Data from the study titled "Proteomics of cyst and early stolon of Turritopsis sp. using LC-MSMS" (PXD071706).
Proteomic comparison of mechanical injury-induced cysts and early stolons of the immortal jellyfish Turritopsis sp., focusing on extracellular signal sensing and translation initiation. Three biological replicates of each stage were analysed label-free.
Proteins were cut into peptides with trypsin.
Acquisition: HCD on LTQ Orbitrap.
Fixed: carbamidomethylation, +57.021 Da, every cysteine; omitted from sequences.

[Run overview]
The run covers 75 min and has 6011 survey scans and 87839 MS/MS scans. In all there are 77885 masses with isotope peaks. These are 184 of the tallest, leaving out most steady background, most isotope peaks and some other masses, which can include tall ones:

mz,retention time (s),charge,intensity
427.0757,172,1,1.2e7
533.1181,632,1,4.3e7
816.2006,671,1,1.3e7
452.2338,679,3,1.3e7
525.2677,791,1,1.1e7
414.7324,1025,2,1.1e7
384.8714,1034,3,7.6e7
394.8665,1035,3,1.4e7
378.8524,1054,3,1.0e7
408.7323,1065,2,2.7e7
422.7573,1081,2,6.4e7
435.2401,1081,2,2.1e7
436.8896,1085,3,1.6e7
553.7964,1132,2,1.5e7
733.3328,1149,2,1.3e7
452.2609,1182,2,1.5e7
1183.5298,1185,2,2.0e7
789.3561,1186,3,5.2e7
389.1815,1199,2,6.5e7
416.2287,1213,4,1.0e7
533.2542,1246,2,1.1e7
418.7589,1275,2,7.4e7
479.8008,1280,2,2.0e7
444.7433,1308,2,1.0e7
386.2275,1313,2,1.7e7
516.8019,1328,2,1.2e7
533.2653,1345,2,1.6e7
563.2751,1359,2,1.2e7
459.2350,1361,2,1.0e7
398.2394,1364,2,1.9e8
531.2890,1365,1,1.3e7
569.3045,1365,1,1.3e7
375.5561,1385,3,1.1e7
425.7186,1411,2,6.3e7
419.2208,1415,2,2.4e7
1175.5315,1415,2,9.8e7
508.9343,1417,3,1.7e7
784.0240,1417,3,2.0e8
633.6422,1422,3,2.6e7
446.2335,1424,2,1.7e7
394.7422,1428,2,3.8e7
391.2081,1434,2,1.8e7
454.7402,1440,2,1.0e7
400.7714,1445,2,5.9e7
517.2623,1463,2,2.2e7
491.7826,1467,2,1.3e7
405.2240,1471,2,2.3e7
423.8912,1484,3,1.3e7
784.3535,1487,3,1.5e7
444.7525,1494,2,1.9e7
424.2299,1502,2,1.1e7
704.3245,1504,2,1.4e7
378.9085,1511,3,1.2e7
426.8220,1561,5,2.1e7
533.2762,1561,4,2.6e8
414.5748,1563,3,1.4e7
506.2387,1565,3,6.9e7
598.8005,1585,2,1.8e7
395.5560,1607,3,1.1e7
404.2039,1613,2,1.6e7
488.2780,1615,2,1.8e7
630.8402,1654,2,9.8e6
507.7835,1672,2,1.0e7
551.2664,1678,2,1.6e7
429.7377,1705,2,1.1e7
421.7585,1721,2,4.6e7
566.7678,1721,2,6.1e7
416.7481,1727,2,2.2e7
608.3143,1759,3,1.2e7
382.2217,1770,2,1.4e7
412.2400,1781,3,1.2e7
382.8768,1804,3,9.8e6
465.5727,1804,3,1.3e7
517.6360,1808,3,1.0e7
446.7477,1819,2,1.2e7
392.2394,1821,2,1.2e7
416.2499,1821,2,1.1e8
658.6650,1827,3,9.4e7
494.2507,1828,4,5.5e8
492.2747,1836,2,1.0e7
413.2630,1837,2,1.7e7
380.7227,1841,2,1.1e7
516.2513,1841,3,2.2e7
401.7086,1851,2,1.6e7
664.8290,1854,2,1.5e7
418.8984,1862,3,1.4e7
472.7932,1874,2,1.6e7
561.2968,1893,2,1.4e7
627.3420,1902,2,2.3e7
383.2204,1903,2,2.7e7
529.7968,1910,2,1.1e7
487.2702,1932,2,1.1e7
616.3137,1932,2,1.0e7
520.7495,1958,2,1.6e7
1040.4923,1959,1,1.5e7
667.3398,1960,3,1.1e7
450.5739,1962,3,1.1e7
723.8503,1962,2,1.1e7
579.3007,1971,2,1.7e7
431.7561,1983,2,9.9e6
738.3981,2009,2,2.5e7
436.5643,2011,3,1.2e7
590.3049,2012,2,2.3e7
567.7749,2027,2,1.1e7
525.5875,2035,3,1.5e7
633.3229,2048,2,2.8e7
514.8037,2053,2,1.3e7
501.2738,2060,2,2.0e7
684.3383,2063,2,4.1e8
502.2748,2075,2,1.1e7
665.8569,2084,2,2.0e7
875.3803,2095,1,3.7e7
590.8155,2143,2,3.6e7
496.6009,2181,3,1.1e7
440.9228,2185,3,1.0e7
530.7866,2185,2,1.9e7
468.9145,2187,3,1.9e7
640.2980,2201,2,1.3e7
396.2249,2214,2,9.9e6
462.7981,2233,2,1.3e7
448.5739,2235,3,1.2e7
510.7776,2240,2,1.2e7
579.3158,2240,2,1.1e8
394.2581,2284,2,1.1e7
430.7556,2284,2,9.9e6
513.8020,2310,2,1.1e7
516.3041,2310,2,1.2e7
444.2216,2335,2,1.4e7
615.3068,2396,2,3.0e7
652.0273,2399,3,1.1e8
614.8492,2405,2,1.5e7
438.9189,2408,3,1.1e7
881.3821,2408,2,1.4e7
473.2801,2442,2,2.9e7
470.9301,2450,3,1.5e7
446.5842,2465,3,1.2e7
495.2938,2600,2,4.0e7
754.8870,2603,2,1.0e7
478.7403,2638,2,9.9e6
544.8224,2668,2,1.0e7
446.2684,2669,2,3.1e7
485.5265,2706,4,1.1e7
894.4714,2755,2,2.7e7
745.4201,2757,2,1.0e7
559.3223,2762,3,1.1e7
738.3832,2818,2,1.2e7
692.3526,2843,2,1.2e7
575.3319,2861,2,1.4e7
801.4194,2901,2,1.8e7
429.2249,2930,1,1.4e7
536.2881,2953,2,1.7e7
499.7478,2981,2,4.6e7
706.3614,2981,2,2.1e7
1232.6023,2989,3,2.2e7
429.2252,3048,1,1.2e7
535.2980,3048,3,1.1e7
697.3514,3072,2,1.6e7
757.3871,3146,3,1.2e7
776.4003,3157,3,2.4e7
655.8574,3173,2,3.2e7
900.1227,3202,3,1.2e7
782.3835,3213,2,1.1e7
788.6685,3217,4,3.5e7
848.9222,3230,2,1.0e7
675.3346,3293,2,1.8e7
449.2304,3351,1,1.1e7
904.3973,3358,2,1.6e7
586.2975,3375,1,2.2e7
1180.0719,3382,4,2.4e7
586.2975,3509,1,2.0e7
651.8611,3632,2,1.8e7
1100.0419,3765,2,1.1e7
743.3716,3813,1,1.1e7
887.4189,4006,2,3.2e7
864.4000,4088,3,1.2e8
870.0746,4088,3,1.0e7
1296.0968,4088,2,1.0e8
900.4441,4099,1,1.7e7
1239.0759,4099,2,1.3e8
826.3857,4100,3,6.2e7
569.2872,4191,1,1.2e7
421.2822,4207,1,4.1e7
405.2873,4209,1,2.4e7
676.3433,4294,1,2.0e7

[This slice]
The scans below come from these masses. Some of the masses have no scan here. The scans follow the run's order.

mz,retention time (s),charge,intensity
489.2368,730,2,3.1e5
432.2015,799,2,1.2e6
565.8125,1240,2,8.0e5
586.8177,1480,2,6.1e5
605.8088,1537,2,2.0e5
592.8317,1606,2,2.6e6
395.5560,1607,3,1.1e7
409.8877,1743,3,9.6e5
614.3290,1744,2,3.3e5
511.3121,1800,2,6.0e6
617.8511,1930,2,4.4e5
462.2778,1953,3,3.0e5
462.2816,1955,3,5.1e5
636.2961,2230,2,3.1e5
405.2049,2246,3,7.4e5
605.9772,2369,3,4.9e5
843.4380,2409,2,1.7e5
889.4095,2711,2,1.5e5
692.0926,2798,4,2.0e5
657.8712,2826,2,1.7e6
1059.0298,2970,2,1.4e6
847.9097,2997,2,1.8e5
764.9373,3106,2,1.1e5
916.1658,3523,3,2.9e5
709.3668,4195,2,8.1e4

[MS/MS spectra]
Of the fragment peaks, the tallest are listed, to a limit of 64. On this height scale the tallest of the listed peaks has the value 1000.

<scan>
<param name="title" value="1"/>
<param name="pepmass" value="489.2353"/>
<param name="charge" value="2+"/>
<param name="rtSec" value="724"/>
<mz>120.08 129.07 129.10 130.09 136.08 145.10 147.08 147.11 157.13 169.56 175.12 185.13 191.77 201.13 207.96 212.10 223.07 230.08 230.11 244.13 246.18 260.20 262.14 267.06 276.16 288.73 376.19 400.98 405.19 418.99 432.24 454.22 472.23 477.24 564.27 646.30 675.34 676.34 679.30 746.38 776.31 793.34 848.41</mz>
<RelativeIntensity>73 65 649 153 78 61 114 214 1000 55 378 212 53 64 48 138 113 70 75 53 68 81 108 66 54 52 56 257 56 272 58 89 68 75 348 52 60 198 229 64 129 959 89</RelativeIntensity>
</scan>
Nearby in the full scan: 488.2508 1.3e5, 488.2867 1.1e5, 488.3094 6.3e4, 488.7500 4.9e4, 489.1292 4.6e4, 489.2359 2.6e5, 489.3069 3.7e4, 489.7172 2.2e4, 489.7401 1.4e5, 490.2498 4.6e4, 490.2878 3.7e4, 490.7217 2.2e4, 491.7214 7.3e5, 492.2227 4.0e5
First choice: AINDSTNSR [99%]
Annotated peaks: {"a2": 157.13, "y1": 175.12, "b2": 185.13, "internal ND": 230.08, "y3": 376.19, "y4": 477.24, "y5": 564.27, "y6": 679.30, "y7-NH3": 776.31, "y7": 793.34}

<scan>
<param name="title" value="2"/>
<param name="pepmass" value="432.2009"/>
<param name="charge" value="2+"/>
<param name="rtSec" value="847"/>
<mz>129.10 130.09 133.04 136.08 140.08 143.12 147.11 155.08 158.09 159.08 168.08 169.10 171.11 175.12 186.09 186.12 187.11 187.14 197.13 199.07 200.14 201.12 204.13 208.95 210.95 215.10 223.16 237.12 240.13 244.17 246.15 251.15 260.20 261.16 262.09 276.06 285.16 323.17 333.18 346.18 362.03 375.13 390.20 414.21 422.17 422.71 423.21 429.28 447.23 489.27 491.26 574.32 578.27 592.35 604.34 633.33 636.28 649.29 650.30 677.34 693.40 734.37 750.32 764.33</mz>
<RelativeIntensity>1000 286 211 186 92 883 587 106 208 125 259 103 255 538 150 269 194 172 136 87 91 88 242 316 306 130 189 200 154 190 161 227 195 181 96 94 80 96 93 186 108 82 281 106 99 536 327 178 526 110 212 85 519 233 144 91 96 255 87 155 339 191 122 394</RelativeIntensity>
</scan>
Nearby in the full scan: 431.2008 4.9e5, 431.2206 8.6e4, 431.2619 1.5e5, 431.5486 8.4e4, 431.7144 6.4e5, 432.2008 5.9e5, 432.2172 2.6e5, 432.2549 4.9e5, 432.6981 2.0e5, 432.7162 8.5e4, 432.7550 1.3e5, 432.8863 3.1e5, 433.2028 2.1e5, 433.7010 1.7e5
First choice: VDCVGEGK [98%]
Annotated peaks: {"y1-H2O": 129.10, "y1-NH3": 130.09, "imm(C(cam))": 133.04, "y1": 147.11, "y2-H2O": 186.12, "a2": 187.11, "y2": 204.13, "b2": 215.10, "y3": 333.18, "b3": 375.13, "y4": 390.20, "y5": 489.27, "y6": 649.29, "y7": 764.33}

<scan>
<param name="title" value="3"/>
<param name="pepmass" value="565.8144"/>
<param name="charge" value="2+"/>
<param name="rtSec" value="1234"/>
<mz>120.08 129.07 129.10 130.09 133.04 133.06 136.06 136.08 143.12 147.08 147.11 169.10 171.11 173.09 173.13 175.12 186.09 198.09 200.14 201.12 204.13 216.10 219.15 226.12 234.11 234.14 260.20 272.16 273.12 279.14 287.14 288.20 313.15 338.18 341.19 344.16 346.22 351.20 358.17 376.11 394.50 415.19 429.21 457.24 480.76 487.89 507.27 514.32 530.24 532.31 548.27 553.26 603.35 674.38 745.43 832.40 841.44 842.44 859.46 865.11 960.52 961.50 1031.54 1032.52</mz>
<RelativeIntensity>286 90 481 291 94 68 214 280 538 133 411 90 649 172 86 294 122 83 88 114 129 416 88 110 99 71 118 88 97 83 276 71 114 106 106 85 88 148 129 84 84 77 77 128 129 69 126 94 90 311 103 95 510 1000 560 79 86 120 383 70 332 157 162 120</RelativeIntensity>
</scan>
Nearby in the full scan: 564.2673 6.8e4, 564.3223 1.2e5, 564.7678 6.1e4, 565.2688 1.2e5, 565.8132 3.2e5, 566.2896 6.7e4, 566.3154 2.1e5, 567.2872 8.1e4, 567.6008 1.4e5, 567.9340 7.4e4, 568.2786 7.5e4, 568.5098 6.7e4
First choice: VATNAAASNALK [99%]
Annotated peaks: {"y1-H2O": 129.10, "y1-NH3": 130.09, "a2": 143.12, "y1": 147.11, "b2": 171.11, "internal AT": 173.09, "internal NA": 186.09, "internal TN-H2O": 198.09, "internal TN": 216.10, "y2": 260.20, "b3": 272.16, "internal ASN": 273.12, "internal ATN": 287.14, "internal ATNA": 358.17, "b5": 457.24, "y10++": 480.76, "y11-H2O++": 507.27, "y5": 532.31, "y6": 603.35, "y7": 674.38, "y8": 745.43, "y9-NH3": 842.44, "y9": 859.46, "y10": 960.52, "y11": 1031.54}

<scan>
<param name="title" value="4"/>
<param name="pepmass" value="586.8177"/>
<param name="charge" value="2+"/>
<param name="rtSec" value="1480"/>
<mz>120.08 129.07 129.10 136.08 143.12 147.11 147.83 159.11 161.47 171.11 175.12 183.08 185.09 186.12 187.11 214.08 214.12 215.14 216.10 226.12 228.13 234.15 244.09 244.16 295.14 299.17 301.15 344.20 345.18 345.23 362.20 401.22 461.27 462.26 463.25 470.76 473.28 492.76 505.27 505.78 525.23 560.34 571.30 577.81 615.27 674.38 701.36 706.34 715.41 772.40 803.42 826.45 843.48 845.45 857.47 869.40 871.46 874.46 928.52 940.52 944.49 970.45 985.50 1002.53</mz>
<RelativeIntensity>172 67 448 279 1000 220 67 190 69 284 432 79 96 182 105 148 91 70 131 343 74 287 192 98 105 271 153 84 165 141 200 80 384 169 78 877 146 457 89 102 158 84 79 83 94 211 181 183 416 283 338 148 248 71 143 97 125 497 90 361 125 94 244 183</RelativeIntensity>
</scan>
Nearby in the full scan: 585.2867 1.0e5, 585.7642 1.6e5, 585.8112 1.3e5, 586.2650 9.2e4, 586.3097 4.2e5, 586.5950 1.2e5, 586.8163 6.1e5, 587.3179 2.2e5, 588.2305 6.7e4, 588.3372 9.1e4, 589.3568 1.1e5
First choice: GIQAENVVQSK [99%]
Annotated peaks: {"y1-H2O": 129.10, "a2": 143.12, "y1": 147.11, "b2": 171.11, "y2": 234.15, "b3": 299.17, "y3-H2O": 344.20, "y3-NH3": 345.18, "y3": 362.20, "y4": 461.27, "y9-H2O++": 492.76, "y5": 560.34, "precursor-H2O++": 577.81, "y6": 674.38, "y7": 803.42, "y8": 874.46, "y9-NH3": 985.50, "y9": 1002.53}

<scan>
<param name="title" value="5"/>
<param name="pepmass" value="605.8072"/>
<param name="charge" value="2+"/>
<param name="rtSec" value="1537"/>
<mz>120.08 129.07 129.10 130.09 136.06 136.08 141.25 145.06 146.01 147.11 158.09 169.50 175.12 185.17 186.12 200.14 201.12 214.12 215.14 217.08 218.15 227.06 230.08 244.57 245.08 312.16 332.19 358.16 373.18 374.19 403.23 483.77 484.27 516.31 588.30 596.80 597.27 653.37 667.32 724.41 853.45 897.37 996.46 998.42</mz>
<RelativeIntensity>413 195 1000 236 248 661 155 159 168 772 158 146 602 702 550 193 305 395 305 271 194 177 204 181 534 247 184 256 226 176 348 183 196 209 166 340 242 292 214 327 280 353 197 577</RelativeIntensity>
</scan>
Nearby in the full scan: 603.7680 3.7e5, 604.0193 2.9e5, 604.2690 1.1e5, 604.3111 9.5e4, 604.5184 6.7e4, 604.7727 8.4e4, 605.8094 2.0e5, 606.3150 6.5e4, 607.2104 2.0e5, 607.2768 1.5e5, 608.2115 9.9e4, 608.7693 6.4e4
First choice: EDIEAHLANAK [99%]
Annotated peaks: {"y1-H2O": 129.10, "y1-NH3": 130.09, "y1": 147.11, "y2-H2O": 200.14, "y2-NH3": 201.12, "a2": 217.08, "y2": 218.15, "b2-H2O": 227.06, "b2": 245.08, "y3": 332.19, "b3": 358.16, "y4": 403.23, "y9++": 483.77, "y9++ iso1": 484.27, "y5": 516.31, "precursor-H2O++": 596.80, "y6": 653.37, "y7": 724.41, "y8": 853.45}

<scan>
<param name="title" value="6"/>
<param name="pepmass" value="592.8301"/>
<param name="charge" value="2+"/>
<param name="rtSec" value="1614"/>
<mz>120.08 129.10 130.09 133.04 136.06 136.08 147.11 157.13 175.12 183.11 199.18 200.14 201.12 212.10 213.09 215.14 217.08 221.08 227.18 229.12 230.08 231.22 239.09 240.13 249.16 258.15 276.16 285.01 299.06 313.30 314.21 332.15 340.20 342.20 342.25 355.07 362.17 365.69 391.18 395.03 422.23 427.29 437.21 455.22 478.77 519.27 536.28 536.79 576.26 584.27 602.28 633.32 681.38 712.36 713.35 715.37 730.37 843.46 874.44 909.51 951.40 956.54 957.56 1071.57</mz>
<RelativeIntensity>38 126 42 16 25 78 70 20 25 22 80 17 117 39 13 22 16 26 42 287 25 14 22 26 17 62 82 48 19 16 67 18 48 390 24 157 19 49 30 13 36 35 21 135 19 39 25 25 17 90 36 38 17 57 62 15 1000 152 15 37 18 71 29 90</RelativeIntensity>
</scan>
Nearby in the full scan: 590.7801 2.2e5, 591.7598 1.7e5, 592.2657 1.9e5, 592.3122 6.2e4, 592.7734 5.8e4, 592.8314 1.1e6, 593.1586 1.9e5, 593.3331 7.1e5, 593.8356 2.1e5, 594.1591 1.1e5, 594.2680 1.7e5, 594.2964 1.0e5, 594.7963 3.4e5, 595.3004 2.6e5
First choice: IDIIPNKDEK [99%]
Annotated peaks: {"y1-H2O": 129.10, "y1-NH3": 130.09, "y1": 147.11, "internal II-CO": 199.18, "a2": 201.12, "internal PN": 212.10, "internal II": 227.18, "b2": 229.12, "y2-H2O": 258.15, "y2": 276.16, "a3": 314.21, "internal PNK": 340.20, "b3": 342.20, "y6++": 365.69, "y3": 391.18, "y7++": 422.23, "internal PNKD": 455.22, "y8++": 478.77, "y4": 519.27, "y9++": 536.28, "y9++ iso1": 536.79, "internal PNKDE": 584.27, "y5": 633.32, "y6-H2O": 712.36, "y6-NH3": 713.35, "y6": 730.37, "y7": 843.46, "b8": 909.51, "y8": 956.54, "y9": 1071.57}

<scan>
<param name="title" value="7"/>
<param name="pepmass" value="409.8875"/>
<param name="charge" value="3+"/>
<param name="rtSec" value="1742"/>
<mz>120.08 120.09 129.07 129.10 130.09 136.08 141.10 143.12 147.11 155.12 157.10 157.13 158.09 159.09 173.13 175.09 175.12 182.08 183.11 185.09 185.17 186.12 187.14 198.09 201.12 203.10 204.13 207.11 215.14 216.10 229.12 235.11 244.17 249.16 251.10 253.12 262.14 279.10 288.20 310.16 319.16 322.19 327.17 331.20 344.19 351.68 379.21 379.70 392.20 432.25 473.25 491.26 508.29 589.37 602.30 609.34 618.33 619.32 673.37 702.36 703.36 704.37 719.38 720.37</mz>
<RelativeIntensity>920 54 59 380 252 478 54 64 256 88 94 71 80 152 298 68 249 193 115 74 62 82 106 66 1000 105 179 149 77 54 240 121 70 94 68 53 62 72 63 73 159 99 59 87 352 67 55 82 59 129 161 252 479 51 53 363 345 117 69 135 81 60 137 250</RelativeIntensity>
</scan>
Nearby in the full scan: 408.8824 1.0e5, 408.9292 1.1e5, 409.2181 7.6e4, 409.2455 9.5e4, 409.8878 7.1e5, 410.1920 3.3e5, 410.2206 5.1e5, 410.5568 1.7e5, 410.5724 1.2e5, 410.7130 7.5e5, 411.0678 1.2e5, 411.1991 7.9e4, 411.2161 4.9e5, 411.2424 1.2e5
First choice: KGSAFQTVSFR [99%]
Annotated peaks: {"imm(F)": 120.08, "y1-NH3": 158.09, "y1": 175.12, "b2": 186.12, "internal GSA-H2O": 198.09, "internal GSA": 216.10, "b6++": 310.16, "y2": 322.19, "b4-NH3": 327.17, "b4": 344.19, "b7-H2O++": 351.68, "y3-NH3": 392.20, "b5-H2O": 473.25, "b5": 491.26, "y4": 508.29, "b6-NH3": 602.30, "y5": 609.34, "b6": 619.32, "b7-H2O": 702.36, "b7": 720.37}

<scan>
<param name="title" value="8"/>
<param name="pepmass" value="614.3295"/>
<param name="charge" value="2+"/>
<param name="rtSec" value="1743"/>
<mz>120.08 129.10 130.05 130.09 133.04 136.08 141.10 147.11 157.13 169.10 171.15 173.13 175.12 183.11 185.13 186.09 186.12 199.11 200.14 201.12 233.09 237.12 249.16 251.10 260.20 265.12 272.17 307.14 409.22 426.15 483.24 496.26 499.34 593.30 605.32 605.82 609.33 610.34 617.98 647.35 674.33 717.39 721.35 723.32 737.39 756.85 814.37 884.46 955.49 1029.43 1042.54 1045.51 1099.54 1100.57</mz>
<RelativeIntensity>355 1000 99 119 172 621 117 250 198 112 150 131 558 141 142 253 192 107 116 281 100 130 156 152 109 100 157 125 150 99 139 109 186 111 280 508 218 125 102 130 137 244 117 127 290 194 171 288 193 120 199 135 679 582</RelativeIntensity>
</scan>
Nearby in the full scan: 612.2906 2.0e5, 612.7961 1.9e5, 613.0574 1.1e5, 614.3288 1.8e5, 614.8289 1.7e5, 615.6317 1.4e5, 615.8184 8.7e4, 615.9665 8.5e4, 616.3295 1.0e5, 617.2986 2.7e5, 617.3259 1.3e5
Same neutral mass as scan 7, in a different charge state and at about the same time. The peaks in common include that scan's b2, y1 and y5.
First choice: KGSAFQTVSFR [99%]
Annotated peaks: {"imm(F)": 120.08, "b2-NH3": 169.10, "y1": 175.12, "b2": 186.12, "y3": 409.22, "precursor-H2O++": 605.32, "precursor-NH3++": 605.82, "y5": 609.33, "y6": 737.39, "y7": 884.46, "y8": 955.49, "y9": 1042.54, "y10": 1099.54}

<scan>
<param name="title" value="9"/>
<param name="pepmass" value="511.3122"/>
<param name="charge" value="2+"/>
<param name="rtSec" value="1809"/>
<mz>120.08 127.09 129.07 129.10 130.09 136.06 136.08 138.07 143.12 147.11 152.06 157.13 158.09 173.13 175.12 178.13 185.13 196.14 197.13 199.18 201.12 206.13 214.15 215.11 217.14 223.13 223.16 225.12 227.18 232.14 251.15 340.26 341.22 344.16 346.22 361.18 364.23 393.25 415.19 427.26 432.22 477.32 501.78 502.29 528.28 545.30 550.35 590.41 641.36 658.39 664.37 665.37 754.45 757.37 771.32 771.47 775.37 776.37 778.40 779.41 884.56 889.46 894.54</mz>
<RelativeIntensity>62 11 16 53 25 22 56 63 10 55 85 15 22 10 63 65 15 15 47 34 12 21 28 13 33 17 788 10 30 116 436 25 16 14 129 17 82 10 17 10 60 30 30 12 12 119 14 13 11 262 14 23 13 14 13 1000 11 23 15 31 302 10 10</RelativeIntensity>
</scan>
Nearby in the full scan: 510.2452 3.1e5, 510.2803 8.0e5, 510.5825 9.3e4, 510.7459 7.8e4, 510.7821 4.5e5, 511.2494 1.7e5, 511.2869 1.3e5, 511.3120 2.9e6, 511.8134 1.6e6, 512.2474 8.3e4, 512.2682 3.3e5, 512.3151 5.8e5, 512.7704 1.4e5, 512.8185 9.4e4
First choice: HLILLAEGR [99%]
Annotated peaks: {"internal LA-CO": 157.13, "y1-NH3": 158.09, "y1": 175.12, "internal LA": 185.13, "internal LI-CO": 199.18, "y2-NH3": 215.11, "a2": 223.16, "internal LI": 227.18, "y2": 232.14, "b2": 251.15, "internal LIL": 340.26, "y3-NH3": 344.16, "b3-H2O": 346.22, "y3": 361.18, "b3": 364.23, "y4-NH3": 415.19, "internal LLAE": 427.26, "y4": 432.22, "b4": 477.32, "y5-NH3": 528.28, "y5": 545.30, "b5": 590.41, "y6-NH3": 641.36, "y6": 658.39, "y7-NH3": 754.45, "y7": 771.47, "y8": 884.56}

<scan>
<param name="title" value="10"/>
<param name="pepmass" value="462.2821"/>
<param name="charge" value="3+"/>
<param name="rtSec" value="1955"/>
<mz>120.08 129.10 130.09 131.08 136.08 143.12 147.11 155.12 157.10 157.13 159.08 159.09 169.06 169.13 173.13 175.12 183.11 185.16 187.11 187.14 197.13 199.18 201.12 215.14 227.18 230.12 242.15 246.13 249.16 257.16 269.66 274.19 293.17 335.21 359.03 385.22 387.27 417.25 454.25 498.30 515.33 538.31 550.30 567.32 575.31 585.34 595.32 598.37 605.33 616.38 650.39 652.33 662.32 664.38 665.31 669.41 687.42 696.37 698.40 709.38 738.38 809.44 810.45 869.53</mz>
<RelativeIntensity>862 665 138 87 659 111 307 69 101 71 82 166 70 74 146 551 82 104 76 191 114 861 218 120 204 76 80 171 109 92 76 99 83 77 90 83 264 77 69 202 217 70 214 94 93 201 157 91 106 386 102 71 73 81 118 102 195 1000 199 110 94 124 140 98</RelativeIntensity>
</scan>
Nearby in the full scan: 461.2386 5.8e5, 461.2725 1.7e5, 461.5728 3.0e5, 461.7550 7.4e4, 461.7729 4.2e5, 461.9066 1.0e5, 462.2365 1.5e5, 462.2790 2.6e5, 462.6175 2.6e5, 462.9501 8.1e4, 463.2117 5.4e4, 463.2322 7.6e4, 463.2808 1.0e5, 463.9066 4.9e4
First choice: KQQISLATQLVR [99%]
Annotated peaks: {"b2-H2O++": 120.08, "y1": 175.12, "b2": 257.16, "y2": 274.19, "b5++": 293.17, "b3": 385.22, "y3": 387.27, "b4": 498.30, "y4": 515.33, "b5": 585.34, "y5-H2O": 598.37, "y5": 616.38, "y6-H2O": 669.41, "y6": 687.42, "y8-H2O": 869.53}

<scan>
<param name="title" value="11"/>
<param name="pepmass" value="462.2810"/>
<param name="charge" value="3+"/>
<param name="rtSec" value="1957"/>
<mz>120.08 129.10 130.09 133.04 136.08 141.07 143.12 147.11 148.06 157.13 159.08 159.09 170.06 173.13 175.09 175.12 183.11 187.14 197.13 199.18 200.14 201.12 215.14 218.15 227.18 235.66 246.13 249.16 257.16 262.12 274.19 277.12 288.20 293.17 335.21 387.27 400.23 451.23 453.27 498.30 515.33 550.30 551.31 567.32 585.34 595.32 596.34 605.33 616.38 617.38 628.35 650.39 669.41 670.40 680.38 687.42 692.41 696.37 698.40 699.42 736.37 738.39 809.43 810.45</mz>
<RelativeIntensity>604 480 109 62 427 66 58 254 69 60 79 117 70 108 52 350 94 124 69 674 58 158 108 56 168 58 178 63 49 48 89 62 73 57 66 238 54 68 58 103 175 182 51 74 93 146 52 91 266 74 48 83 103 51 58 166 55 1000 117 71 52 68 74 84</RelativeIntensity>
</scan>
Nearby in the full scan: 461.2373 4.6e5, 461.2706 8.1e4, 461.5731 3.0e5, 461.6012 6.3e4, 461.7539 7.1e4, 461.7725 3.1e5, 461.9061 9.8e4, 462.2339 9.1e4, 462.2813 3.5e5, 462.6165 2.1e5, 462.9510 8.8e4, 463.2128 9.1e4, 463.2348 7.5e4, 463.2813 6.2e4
The same precursor as scan 10 and at about the same time. Shared peaks include scan 10's b5, b5++, y1, y2, y3, y4, y5 and y6.
First choice: KQQISLATQLVR [99%]
Annotated peaks: {"b2-H2O++": 120.08, "y1": 175.12, "b2": 257.16, "y2": 274.19, "b5++": 293.17, "y6-H2O++": 335.21, "y3": 387.27, "b4": 498.30, "y4": 515.33, "b5-H2O": 567.32, "b5": 585.34, "y5": 616.38, "y6-H2O": 669.41, "y6": 687.42}

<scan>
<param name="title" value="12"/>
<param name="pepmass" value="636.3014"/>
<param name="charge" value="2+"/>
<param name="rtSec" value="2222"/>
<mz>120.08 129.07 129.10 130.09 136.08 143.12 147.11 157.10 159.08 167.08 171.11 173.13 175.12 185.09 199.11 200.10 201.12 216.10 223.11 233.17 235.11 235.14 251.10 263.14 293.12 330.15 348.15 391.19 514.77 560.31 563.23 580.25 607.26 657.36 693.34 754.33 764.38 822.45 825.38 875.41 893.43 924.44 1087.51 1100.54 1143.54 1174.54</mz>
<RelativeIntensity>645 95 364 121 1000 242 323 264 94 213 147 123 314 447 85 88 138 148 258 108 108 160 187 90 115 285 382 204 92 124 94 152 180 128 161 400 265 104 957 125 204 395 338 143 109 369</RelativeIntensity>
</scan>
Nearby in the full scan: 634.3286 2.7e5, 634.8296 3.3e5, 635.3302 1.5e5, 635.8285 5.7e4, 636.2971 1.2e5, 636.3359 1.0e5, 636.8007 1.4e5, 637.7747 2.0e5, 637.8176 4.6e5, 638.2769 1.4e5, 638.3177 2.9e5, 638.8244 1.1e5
First choice: PSYVAFTDSER [99%]
Annotated peaks: {"imm(F)": 120.08, "imm(Y)": 136.08, "internal VA-CO": 143.12, "a2": 157.10, "b2-H2O": 167.08, "internal VA": 171.11, "y1": 175.12, "b2": 185.09, "internal SY-CO": 223.11, "internal YV-CO": 235.14, "internal SY": 251.10, "internal YV": 263.14, "b3-H2O": 330.15, "b3": 348.15, "y3": 391.19, "y5": 607.26, "y6": 754.33, "y7": 825.38, "y8": 924.44, "y9": 1087.51, "y10": 1174.54}

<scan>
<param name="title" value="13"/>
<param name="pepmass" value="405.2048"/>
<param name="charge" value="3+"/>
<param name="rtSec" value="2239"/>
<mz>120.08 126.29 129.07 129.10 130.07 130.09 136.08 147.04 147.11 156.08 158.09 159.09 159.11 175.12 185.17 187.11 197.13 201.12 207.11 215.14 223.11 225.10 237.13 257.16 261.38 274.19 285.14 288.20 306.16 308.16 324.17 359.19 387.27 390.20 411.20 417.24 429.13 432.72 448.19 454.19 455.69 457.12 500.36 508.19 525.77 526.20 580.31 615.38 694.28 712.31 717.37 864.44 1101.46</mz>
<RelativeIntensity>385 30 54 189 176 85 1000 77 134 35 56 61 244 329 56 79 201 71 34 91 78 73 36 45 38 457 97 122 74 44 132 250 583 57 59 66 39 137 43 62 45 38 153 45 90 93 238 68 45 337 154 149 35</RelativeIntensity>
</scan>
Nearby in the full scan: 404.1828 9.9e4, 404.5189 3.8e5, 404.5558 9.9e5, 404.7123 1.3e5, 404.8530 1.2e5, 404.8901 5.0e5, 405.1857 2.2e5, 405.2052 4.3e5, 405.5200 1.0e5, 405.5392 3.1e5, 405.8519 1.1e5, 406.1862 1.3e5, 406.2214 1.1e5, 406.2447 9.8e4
First choice: YSVFHYEIR [99%]
Annotated peaks: {"imm(F)": 120.08, "imm(Y)": 136.08, "y1-NH3": 158.09, "internal SV-CO": 159.11, "y1": 175.12, "internal SV": 187.11, "a2": 223.11, "internal FH": 285.14, "y2": 288.20, "y5++": 359.19, "y3": 417.24, "y6++": 432.72, "y8++": 525.77, "y4": 580.31, "y5": 717.37, "y6": 864.44}

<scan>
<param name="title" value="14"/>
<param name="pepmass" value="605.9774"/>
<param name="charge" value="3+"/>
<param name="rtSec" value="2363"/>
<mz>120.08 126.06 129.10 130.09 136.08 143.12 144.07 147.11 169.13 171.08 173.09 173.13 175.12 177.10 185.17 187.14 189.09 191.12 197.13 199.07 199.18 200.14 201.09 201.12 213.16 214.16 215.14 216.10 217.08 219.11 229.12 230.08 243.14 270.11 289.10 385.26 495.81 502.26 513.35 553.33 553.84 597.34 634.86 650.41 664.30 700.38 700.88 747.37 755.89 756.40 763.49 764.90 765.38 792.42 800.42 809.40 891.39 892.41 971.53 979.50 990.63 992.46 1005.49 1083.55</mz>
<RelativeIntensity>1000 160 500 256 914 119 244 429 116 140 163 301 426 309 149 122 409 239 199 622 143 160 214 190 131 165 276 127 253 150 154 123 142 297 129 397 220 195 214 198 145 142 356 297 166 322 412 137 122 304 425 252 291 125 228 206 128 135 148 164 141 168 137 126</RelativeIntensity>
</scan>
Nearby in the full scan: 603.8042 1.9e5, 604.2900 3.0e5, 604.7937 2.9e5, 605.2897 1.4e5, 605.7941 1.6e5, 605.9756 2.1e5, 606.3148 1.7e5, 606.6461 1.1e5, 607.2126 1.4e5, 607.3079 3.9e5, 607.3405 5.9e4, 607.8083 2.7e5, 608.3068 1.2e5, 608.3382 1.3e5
First choice: DTAEMYDNILHKPLR [99%]
Annotated peaks: {"imm(Y)": 136.08, "internal TA": 173.09, "y1": 175.12, "a2": 189.09, "b2-H2O": 199.07, "internal AE": 201.09, "b2": 217.08, "internal DN": 230.08, "b3-H2O": 270.11, "y3": 385.26, "y8++": 495.81, "y4": 513.35, "y9++": 553.33, "y10++": 634.86, "y5": 650.41, "y11++": 700.38, "y11++ iso1": 700.88, "y12-H2O++": 755.89, "y6": 763.49, "y12++": 764.90, "y13++": 800.42, "y8": 990.63}

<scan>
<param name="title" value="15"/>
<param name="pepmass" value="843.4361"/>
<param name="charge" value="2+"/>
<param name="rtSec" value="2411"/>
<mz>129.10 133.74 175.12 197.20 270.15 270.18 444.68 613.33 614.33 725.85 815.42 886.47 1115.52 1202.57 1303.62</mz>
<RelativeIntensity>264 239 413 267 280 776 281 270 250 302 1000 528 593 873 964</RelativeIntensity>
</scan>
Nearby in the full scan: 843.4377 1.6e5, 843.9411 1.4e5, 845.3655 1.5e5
First choice: IGVLTSGGDAPGMNAAVR [90%]
Annotated peaks: {"y1": 175.12, "b3": 270.18, "y8": 815.42, "y9": 886.47, "y12": 1115.52, "y13": 1202.57, "y14": 1303.62}

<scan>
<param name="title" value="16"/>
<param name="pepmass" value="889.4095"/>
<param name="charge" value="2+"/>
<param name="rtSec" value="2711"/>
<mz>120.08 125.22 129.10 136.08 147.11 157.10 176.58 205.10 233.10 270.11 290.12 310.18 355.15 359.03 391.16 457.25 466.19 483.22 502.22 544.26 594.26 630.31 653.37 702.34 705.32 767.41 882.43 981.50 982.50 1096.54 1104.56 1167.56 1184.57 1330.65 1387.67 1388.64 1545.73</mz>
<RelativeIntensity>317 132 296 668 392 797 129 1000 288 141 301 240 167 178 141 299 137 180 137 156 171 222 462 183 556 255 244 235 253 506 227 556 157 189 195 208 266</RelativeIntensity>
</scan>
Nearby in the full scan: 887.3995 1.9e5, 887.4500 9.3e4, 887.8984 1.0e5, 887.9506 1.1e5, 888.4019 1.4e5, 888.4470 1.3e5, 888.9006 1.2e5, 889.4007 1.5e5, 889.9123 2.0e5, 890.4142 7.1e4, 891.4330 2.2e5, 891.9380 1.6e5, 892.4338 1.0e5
First choice: TMGTGYADVDNPVFYK [99%]
Annotated peaks: {"imm(F)": 120.08, "y1-H2O": 129.10, "imm(Y)": 136.08, "y1": 147.11, "a2": 205.10, "b2": 233.10, "b3": 290.12, "y2": 310.18, "b4": 391.16, "y3": 457.25, "y5": 653.37, "y6": 767.41, "y7": 882.43, "y8": 981.50, "y8 iso1": 982.50, "y9": 1096.54, "y10": 1167.56, "y11": 1330.65, "y12": 1387.67, "y14": 1545.73}

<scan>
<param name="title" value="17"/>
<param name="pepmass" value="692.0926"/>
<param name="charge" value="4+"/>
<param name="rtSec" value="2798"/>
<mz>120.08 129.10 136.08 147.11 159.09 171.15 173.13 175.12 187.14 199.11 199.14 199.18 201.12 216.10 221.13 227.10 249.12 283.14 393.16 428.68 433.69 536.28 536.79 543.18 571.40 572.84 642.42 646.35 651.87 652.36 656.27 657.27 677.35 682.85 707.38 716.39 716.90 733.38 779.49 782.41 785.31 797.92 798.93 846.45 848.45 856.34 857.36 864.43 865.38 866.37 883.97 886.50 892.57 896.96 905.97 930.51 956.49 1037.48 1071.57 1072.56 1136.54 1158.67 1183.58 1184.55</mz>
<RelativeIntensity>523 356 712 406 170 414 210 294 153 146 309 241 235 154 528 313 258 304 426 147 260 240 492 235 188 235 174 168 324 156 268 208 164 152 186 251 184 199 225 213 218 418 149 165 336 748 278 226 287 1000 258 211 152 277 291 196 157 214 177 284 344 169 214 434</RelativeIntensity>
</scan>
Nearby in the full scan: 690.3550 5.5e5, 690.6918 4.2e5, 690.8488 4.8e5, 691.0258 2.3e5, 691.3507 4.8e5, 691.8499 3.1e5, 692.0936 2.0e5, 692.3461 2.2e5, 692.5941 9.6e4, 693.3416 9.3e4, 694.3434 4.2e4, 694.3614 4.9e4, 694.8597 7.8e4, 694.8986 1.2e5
First choice: HCMNLEAVNTYEGTHDIHALILGR as its M+1 isotope [90%]; alternatively HCMNLEAVN(deam)TYEGTHDIHALILGR [10%]
Annotated peaks (first sequence): {"imm(Y)": 136.08, "y1": 175.12, "b6++": 393.16, "b7++": 428.68, "b4": 543.18, "y5": 571.40, "y10++": 572.84, "y6": 642.42, "y12++": 651.87, "b5": 656.27, "y13-H2O++": 707.38, "y13++": 716.39, "y7": 779.49, "b6": 785.31, "y14++": 797.92, "y15++": 848.45, "b7": 856.34, "y8": 892.57, "y16-NH3++": 896.96}

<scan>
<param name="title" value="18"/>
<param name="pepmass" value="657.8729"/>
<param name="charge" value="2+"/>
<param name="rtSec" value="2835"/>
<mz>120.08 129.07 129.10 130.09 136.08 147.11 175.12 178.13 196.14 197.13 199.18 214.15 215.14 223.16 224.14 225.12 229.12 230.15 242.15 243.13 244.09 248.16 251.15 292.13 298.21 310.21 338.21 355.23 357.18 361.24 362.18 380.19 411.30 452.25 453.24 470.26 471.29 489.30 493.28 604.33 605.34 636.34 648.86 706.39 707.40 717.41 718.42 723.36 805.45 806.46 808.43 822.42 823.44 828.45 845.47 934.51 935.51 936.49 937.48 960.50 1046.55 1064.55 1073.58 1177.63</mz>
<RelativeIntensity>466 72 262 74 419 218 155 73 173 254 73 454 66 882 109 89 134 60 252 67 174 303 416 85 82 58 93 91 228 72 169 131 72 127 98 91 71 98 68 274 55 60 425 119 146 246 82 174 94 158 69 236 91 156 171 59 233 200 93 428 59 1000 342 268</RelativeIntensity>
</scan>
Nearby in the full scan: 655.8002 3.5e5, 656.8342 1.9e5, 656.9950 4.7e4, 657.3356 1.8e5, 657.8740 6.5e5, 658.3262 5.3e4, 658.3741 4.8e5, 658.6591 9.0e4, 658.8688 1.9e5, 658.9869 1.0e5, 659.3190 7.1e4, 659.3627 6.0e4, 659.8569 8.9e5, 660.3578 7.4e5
First choice: QLLDQVEQITK [99%]
Annotated peaks: {"y1-H2O": 129.10, "y1-NH3": 130.09, "y1": 147.11, "a2": 214.15, "b2-H2O": 224.14, "b2-NH3": 225.12, "y2-H2O": 230.15, "b2": 242.15, "y2": 248.16, "b3-NH3": 338.21, "b3": 355.23, "internal LDQ": 357.18, "y3": 361.24, "b4-H2O": 452.25, "b4-NH3": 453.24, "b4": 470.26, "y4-H2O": 471.29, "y4": 489.30, "precursor-H2O++": 648.86, "y6": 717.41, "b7-H2O": 808.43, "y7-NH3": 828.45, "y7": 845.47, "y8": 960.50, "y9": 1073.58}

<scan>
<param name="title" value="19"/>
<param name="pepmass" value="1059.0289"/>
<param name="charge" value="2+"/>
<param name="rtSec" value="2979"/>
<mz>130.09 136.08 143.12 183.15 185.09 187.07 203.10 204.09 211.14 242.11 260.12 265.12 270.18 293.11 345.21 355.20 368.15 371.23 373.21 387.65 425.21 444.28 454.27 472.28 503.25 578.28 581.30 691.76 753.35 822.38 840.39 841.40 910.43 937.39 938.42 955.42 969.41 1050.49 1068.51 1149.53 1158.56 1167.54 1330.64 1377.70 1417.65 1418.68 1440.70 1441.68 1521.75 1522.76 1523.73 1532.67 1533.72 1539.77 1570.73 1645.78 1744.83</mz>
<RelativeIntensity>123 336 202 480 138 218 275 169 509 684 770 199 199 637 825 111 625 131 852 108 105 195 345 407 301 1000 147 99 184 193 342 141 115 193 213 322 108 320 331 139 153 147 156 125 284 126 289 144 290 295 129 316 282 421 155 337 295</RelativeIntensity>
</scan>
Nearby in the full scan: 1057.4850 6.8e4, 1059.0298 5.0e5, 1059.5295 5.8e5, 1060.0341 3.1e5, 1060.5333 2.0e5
First choice: TTGIVLDSGDGVSHTVPIYEG [99%]
Annotated peaks: {"imm(Y)": 136.08, "internal PI-CO": 183.15, "b2-H2O": 185.09, "y2-H2O": 187.07, "b2": 203.10, "internal PI": 211.14, "b3-H2O": 242.11, "b3": 260.12, "internal YE-CO": 265.12, "internal GIV": 270.18, "internal YE": 293.11, "a4": 345.21, "b4-H2O": 355.20, "y3": 368.15, "internal TGIV": 371.23, "b4": 373.21, "a5": 444.28, "b5-H2O": 454.27, "b5": 472.28, "internal PIYE": 503.25, "y5": 578.28, "precursor-NH3++": 1050.49, "y11": 1158.56, "y13": 1330.64, "y14": 1417.65, "b15": 1440.70, "b16-H2O": 1521.75, "b16-H2O iso1": 1522.76, "y15": 1532.67, "b16": 1539.77, "y16": 1645.78, "y17": 1744.83}

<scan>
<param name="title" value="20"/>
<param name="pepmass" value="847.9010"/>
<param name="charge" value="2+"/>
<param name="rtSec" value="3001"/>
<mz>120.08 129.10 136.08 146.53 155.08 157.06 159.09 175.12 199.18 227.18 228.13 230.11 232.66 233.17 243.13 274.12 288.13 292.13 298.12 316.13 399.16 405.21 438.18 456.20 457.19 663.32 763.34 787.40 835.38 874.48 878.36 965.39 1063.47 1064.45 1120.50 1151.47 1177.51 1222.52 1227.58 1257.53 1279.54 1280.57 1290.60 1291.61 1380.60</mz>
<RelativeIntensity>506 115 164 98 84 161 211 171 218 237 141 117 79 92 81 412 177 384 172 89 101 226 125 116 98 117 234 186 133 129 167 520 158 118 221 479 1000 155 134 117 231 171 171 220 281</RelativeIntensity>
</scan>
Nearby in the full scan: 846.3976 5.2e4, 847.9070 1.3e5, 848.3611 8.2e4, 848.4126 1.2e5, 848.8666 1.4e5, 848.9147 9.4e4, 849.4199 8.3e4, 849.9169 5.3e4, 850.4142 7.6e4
First choice: GSFIIGGPMGDCGLTGR [99%]
Annotated peaks: {"imm(F)": 120.08, "y1": 175.12, "internal IGG": 228.13, "b3-H2O": 274.12, "b3": 292.13, "b4": 405.21, "y8": 835.38, "y10": 1063.47, "y11": 1120.50, "y12": 1177.51, "y13": 1290.60, "y13 iso1": 1291.61}

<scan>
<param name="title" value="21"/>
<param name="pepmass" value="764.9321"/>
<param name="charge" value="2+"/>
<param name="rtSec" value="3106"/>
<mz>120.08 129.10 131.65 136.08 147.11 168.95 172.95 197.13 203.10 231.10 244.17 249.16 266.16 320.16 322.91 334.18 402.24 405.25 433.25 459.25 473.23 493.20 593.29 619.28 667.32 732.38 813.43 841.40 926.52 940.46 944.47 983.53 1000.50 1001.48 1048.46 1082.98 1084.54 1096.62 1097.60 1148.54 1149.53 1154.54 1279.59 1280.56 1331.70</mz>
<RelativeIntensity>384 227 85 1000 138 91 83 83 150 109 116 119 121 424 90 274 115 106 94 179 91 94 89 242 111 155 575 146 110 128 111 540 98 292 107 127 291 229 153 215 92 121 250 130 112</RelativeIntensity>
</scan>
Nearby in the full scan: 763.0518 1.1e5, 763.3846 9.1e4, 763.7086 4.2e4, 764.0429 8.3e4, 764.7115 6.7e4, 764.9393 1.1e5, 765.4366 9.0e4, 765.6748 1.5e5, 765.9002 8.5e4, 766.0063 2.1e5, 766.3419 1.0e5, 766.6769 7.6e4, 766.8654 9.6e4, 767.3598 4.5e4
First choice: VGYLLGIPVGEFHK [90%]
Annotated peaks: {"imm(F)": 120.08, "a2": 129.10, "imm(Y)": 136.08, "y1": 147.11, "internal PV": 197.13, "y2-H2O": 266.16, "b3": 320.16, "internal GYL": 334.18, "a4": 405.25, "b4": 433.25, "internal PVGEFH": 667.32, "y7": 813.43, "y8": 926.52, "y9": 983.53, "y10": 1096.62}

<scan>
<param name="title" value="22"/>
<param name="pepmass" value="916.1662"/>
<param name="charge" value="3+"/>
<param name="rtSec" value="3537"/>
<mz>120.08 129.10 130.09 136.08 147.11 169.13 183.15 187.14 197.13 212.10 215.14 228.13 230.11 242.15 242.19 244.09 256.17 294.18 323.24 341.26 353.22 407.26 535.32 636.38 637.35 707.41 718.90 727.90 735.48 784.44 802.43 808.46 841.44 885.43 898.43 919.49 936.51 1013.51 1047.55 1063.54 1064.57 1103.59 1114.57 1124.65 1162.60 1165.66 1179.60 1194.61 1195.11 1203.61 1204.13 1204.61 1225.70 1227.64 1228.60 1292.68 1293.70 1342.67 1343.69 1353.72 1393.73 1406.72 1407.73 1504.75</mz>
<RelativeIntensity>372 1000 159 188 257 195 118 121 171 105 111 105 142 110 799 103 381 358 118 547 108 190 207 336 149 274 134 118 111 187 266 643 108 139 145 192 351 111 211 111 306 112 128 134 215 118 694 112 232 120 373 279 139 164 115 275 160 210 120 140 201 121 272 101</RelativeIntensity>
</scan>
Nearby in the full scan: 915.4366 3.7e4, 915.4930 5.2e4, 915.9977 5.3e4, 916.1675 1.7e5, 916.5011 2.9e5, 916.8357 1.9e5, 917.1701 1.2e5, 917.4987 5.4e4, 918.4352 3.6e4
First choice: LKVPPSINQFTQTLDQQTATQLFK [99%]
Annotated peaks: {"imm(F)": 120.08, "y1-H2O": 129.10, "y1-NH3": 130.09, "y1": 147.11, "internal VP-CO": 169.13, "internal TL-CO": 187.14, "internal VP": 197.13, "internal TQ-H2O": 212.10, "internal TL": 215.14, "internal IN": 228.13, "internal TQ": 230.11, "b2": 242.19, "internal DQ": 244.09, "y2": 294.18, "b3-H2O": 323.24, "b3": 341.26, "y3": 407.26, "y4": 535.32, "y5": 636.38, "y6": 707.41, "b13-H2O++": 718.90, "b13++": 727.90, "b7": 735.48, "b14++": 784.44, "y7": 808.46, "y8-NH3": 919.49, "y8": 936.51, "y9-NH3": 1047.55, "y9": 1064.57, "b10": 1124.65, "y10-NH3": 1162.60, "y10": 1179.60, "y21-H2O++": 1194.61, "y21-NH3++": 1195.11, "y21++": 1203.61, "b11": 1225.70, "y11": 1292.68, "y12": 1393.73, "y13-NH3": 1504.75}

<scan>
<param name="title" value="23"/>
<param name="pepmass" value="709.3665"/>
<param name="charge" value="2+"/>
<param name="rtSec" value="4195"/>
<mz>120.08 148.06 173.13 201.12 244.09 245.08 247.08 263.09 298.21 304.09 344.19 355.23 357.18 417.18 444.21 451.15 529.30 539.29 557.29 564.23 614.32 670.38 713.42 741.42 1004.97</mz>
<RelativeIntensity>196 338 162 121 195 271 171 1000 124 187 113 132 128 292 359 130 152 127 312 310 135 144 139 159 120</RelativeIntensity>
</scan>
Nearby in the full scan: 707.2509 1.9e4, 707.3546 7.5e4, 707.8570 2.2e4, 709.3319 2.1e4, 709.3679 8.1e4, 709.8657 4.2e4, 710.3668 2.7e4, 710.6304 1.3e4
First choice: SLQDIIAILGMDE [99%]
Annotated peaks: {"y1": 148.06, "a2": 173.13, "b2": 201.12, "internal QD": 244.09, "y2-H2O": 245.08, "internal MD": 247.08, "y2": 263.09, "internal IIA": 298.21, "internal GMD": 304.09, "internal AILG": 355.23, "internal LGMD": 417.18, "b4": 444.21, "y4": 451.15, "a5": 529.30, "b5-H2O": 539.29, "b5": 557.29, "y5": 564.23, "b6": 670.38, "a7": 713.42, "b7": 741.42}

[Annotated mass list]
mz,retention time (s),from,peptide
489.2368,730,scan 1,AINDSTNSR
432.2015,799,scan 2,VDCVGEGK
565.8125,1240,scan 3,VATNAAASNALK
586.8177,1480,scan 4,GIQAENVVQSK
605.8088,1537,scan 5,EDIEAHLANAK
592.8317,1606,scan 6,IDIIPNKDEK
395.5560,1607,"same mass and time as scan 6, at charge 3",IDIIPNKDEK
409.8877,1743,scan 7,KGSAFQTVSFR
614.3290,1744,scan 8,KGSAFQTVSFR
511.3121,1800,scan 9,HLILLAEGR
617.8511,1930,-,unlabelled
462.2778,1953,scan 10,KQQISLATQLVR
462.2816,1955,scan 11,KQQISLATQLVR
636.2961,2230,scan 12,PSYVAFTDSER
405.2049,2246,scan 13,YSVFHYEIR
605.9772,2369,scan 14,DTAEMYDNILHKPLR
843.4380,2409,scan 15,IGVLTSGGDAPGMNAAVR
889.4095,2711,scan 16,TMGTGYADVDNPVFYK
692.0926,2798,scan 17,HCMNLEAVNTYEGTHDIHALILGR as its M+1 isotope
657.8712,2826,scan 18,QLLDQVEQITK
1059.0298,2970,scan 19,TTGIVLDSGDGVSHTVPIYEG
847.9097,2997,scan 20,GSFIIGGPMGDCGLTGR
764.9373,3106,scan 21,VGYLLGIPVGEFHK
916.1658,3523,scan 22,LKVPPSINQFTQTLDQQTATQLFK
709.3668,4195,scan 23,SLQDIIAILGMDE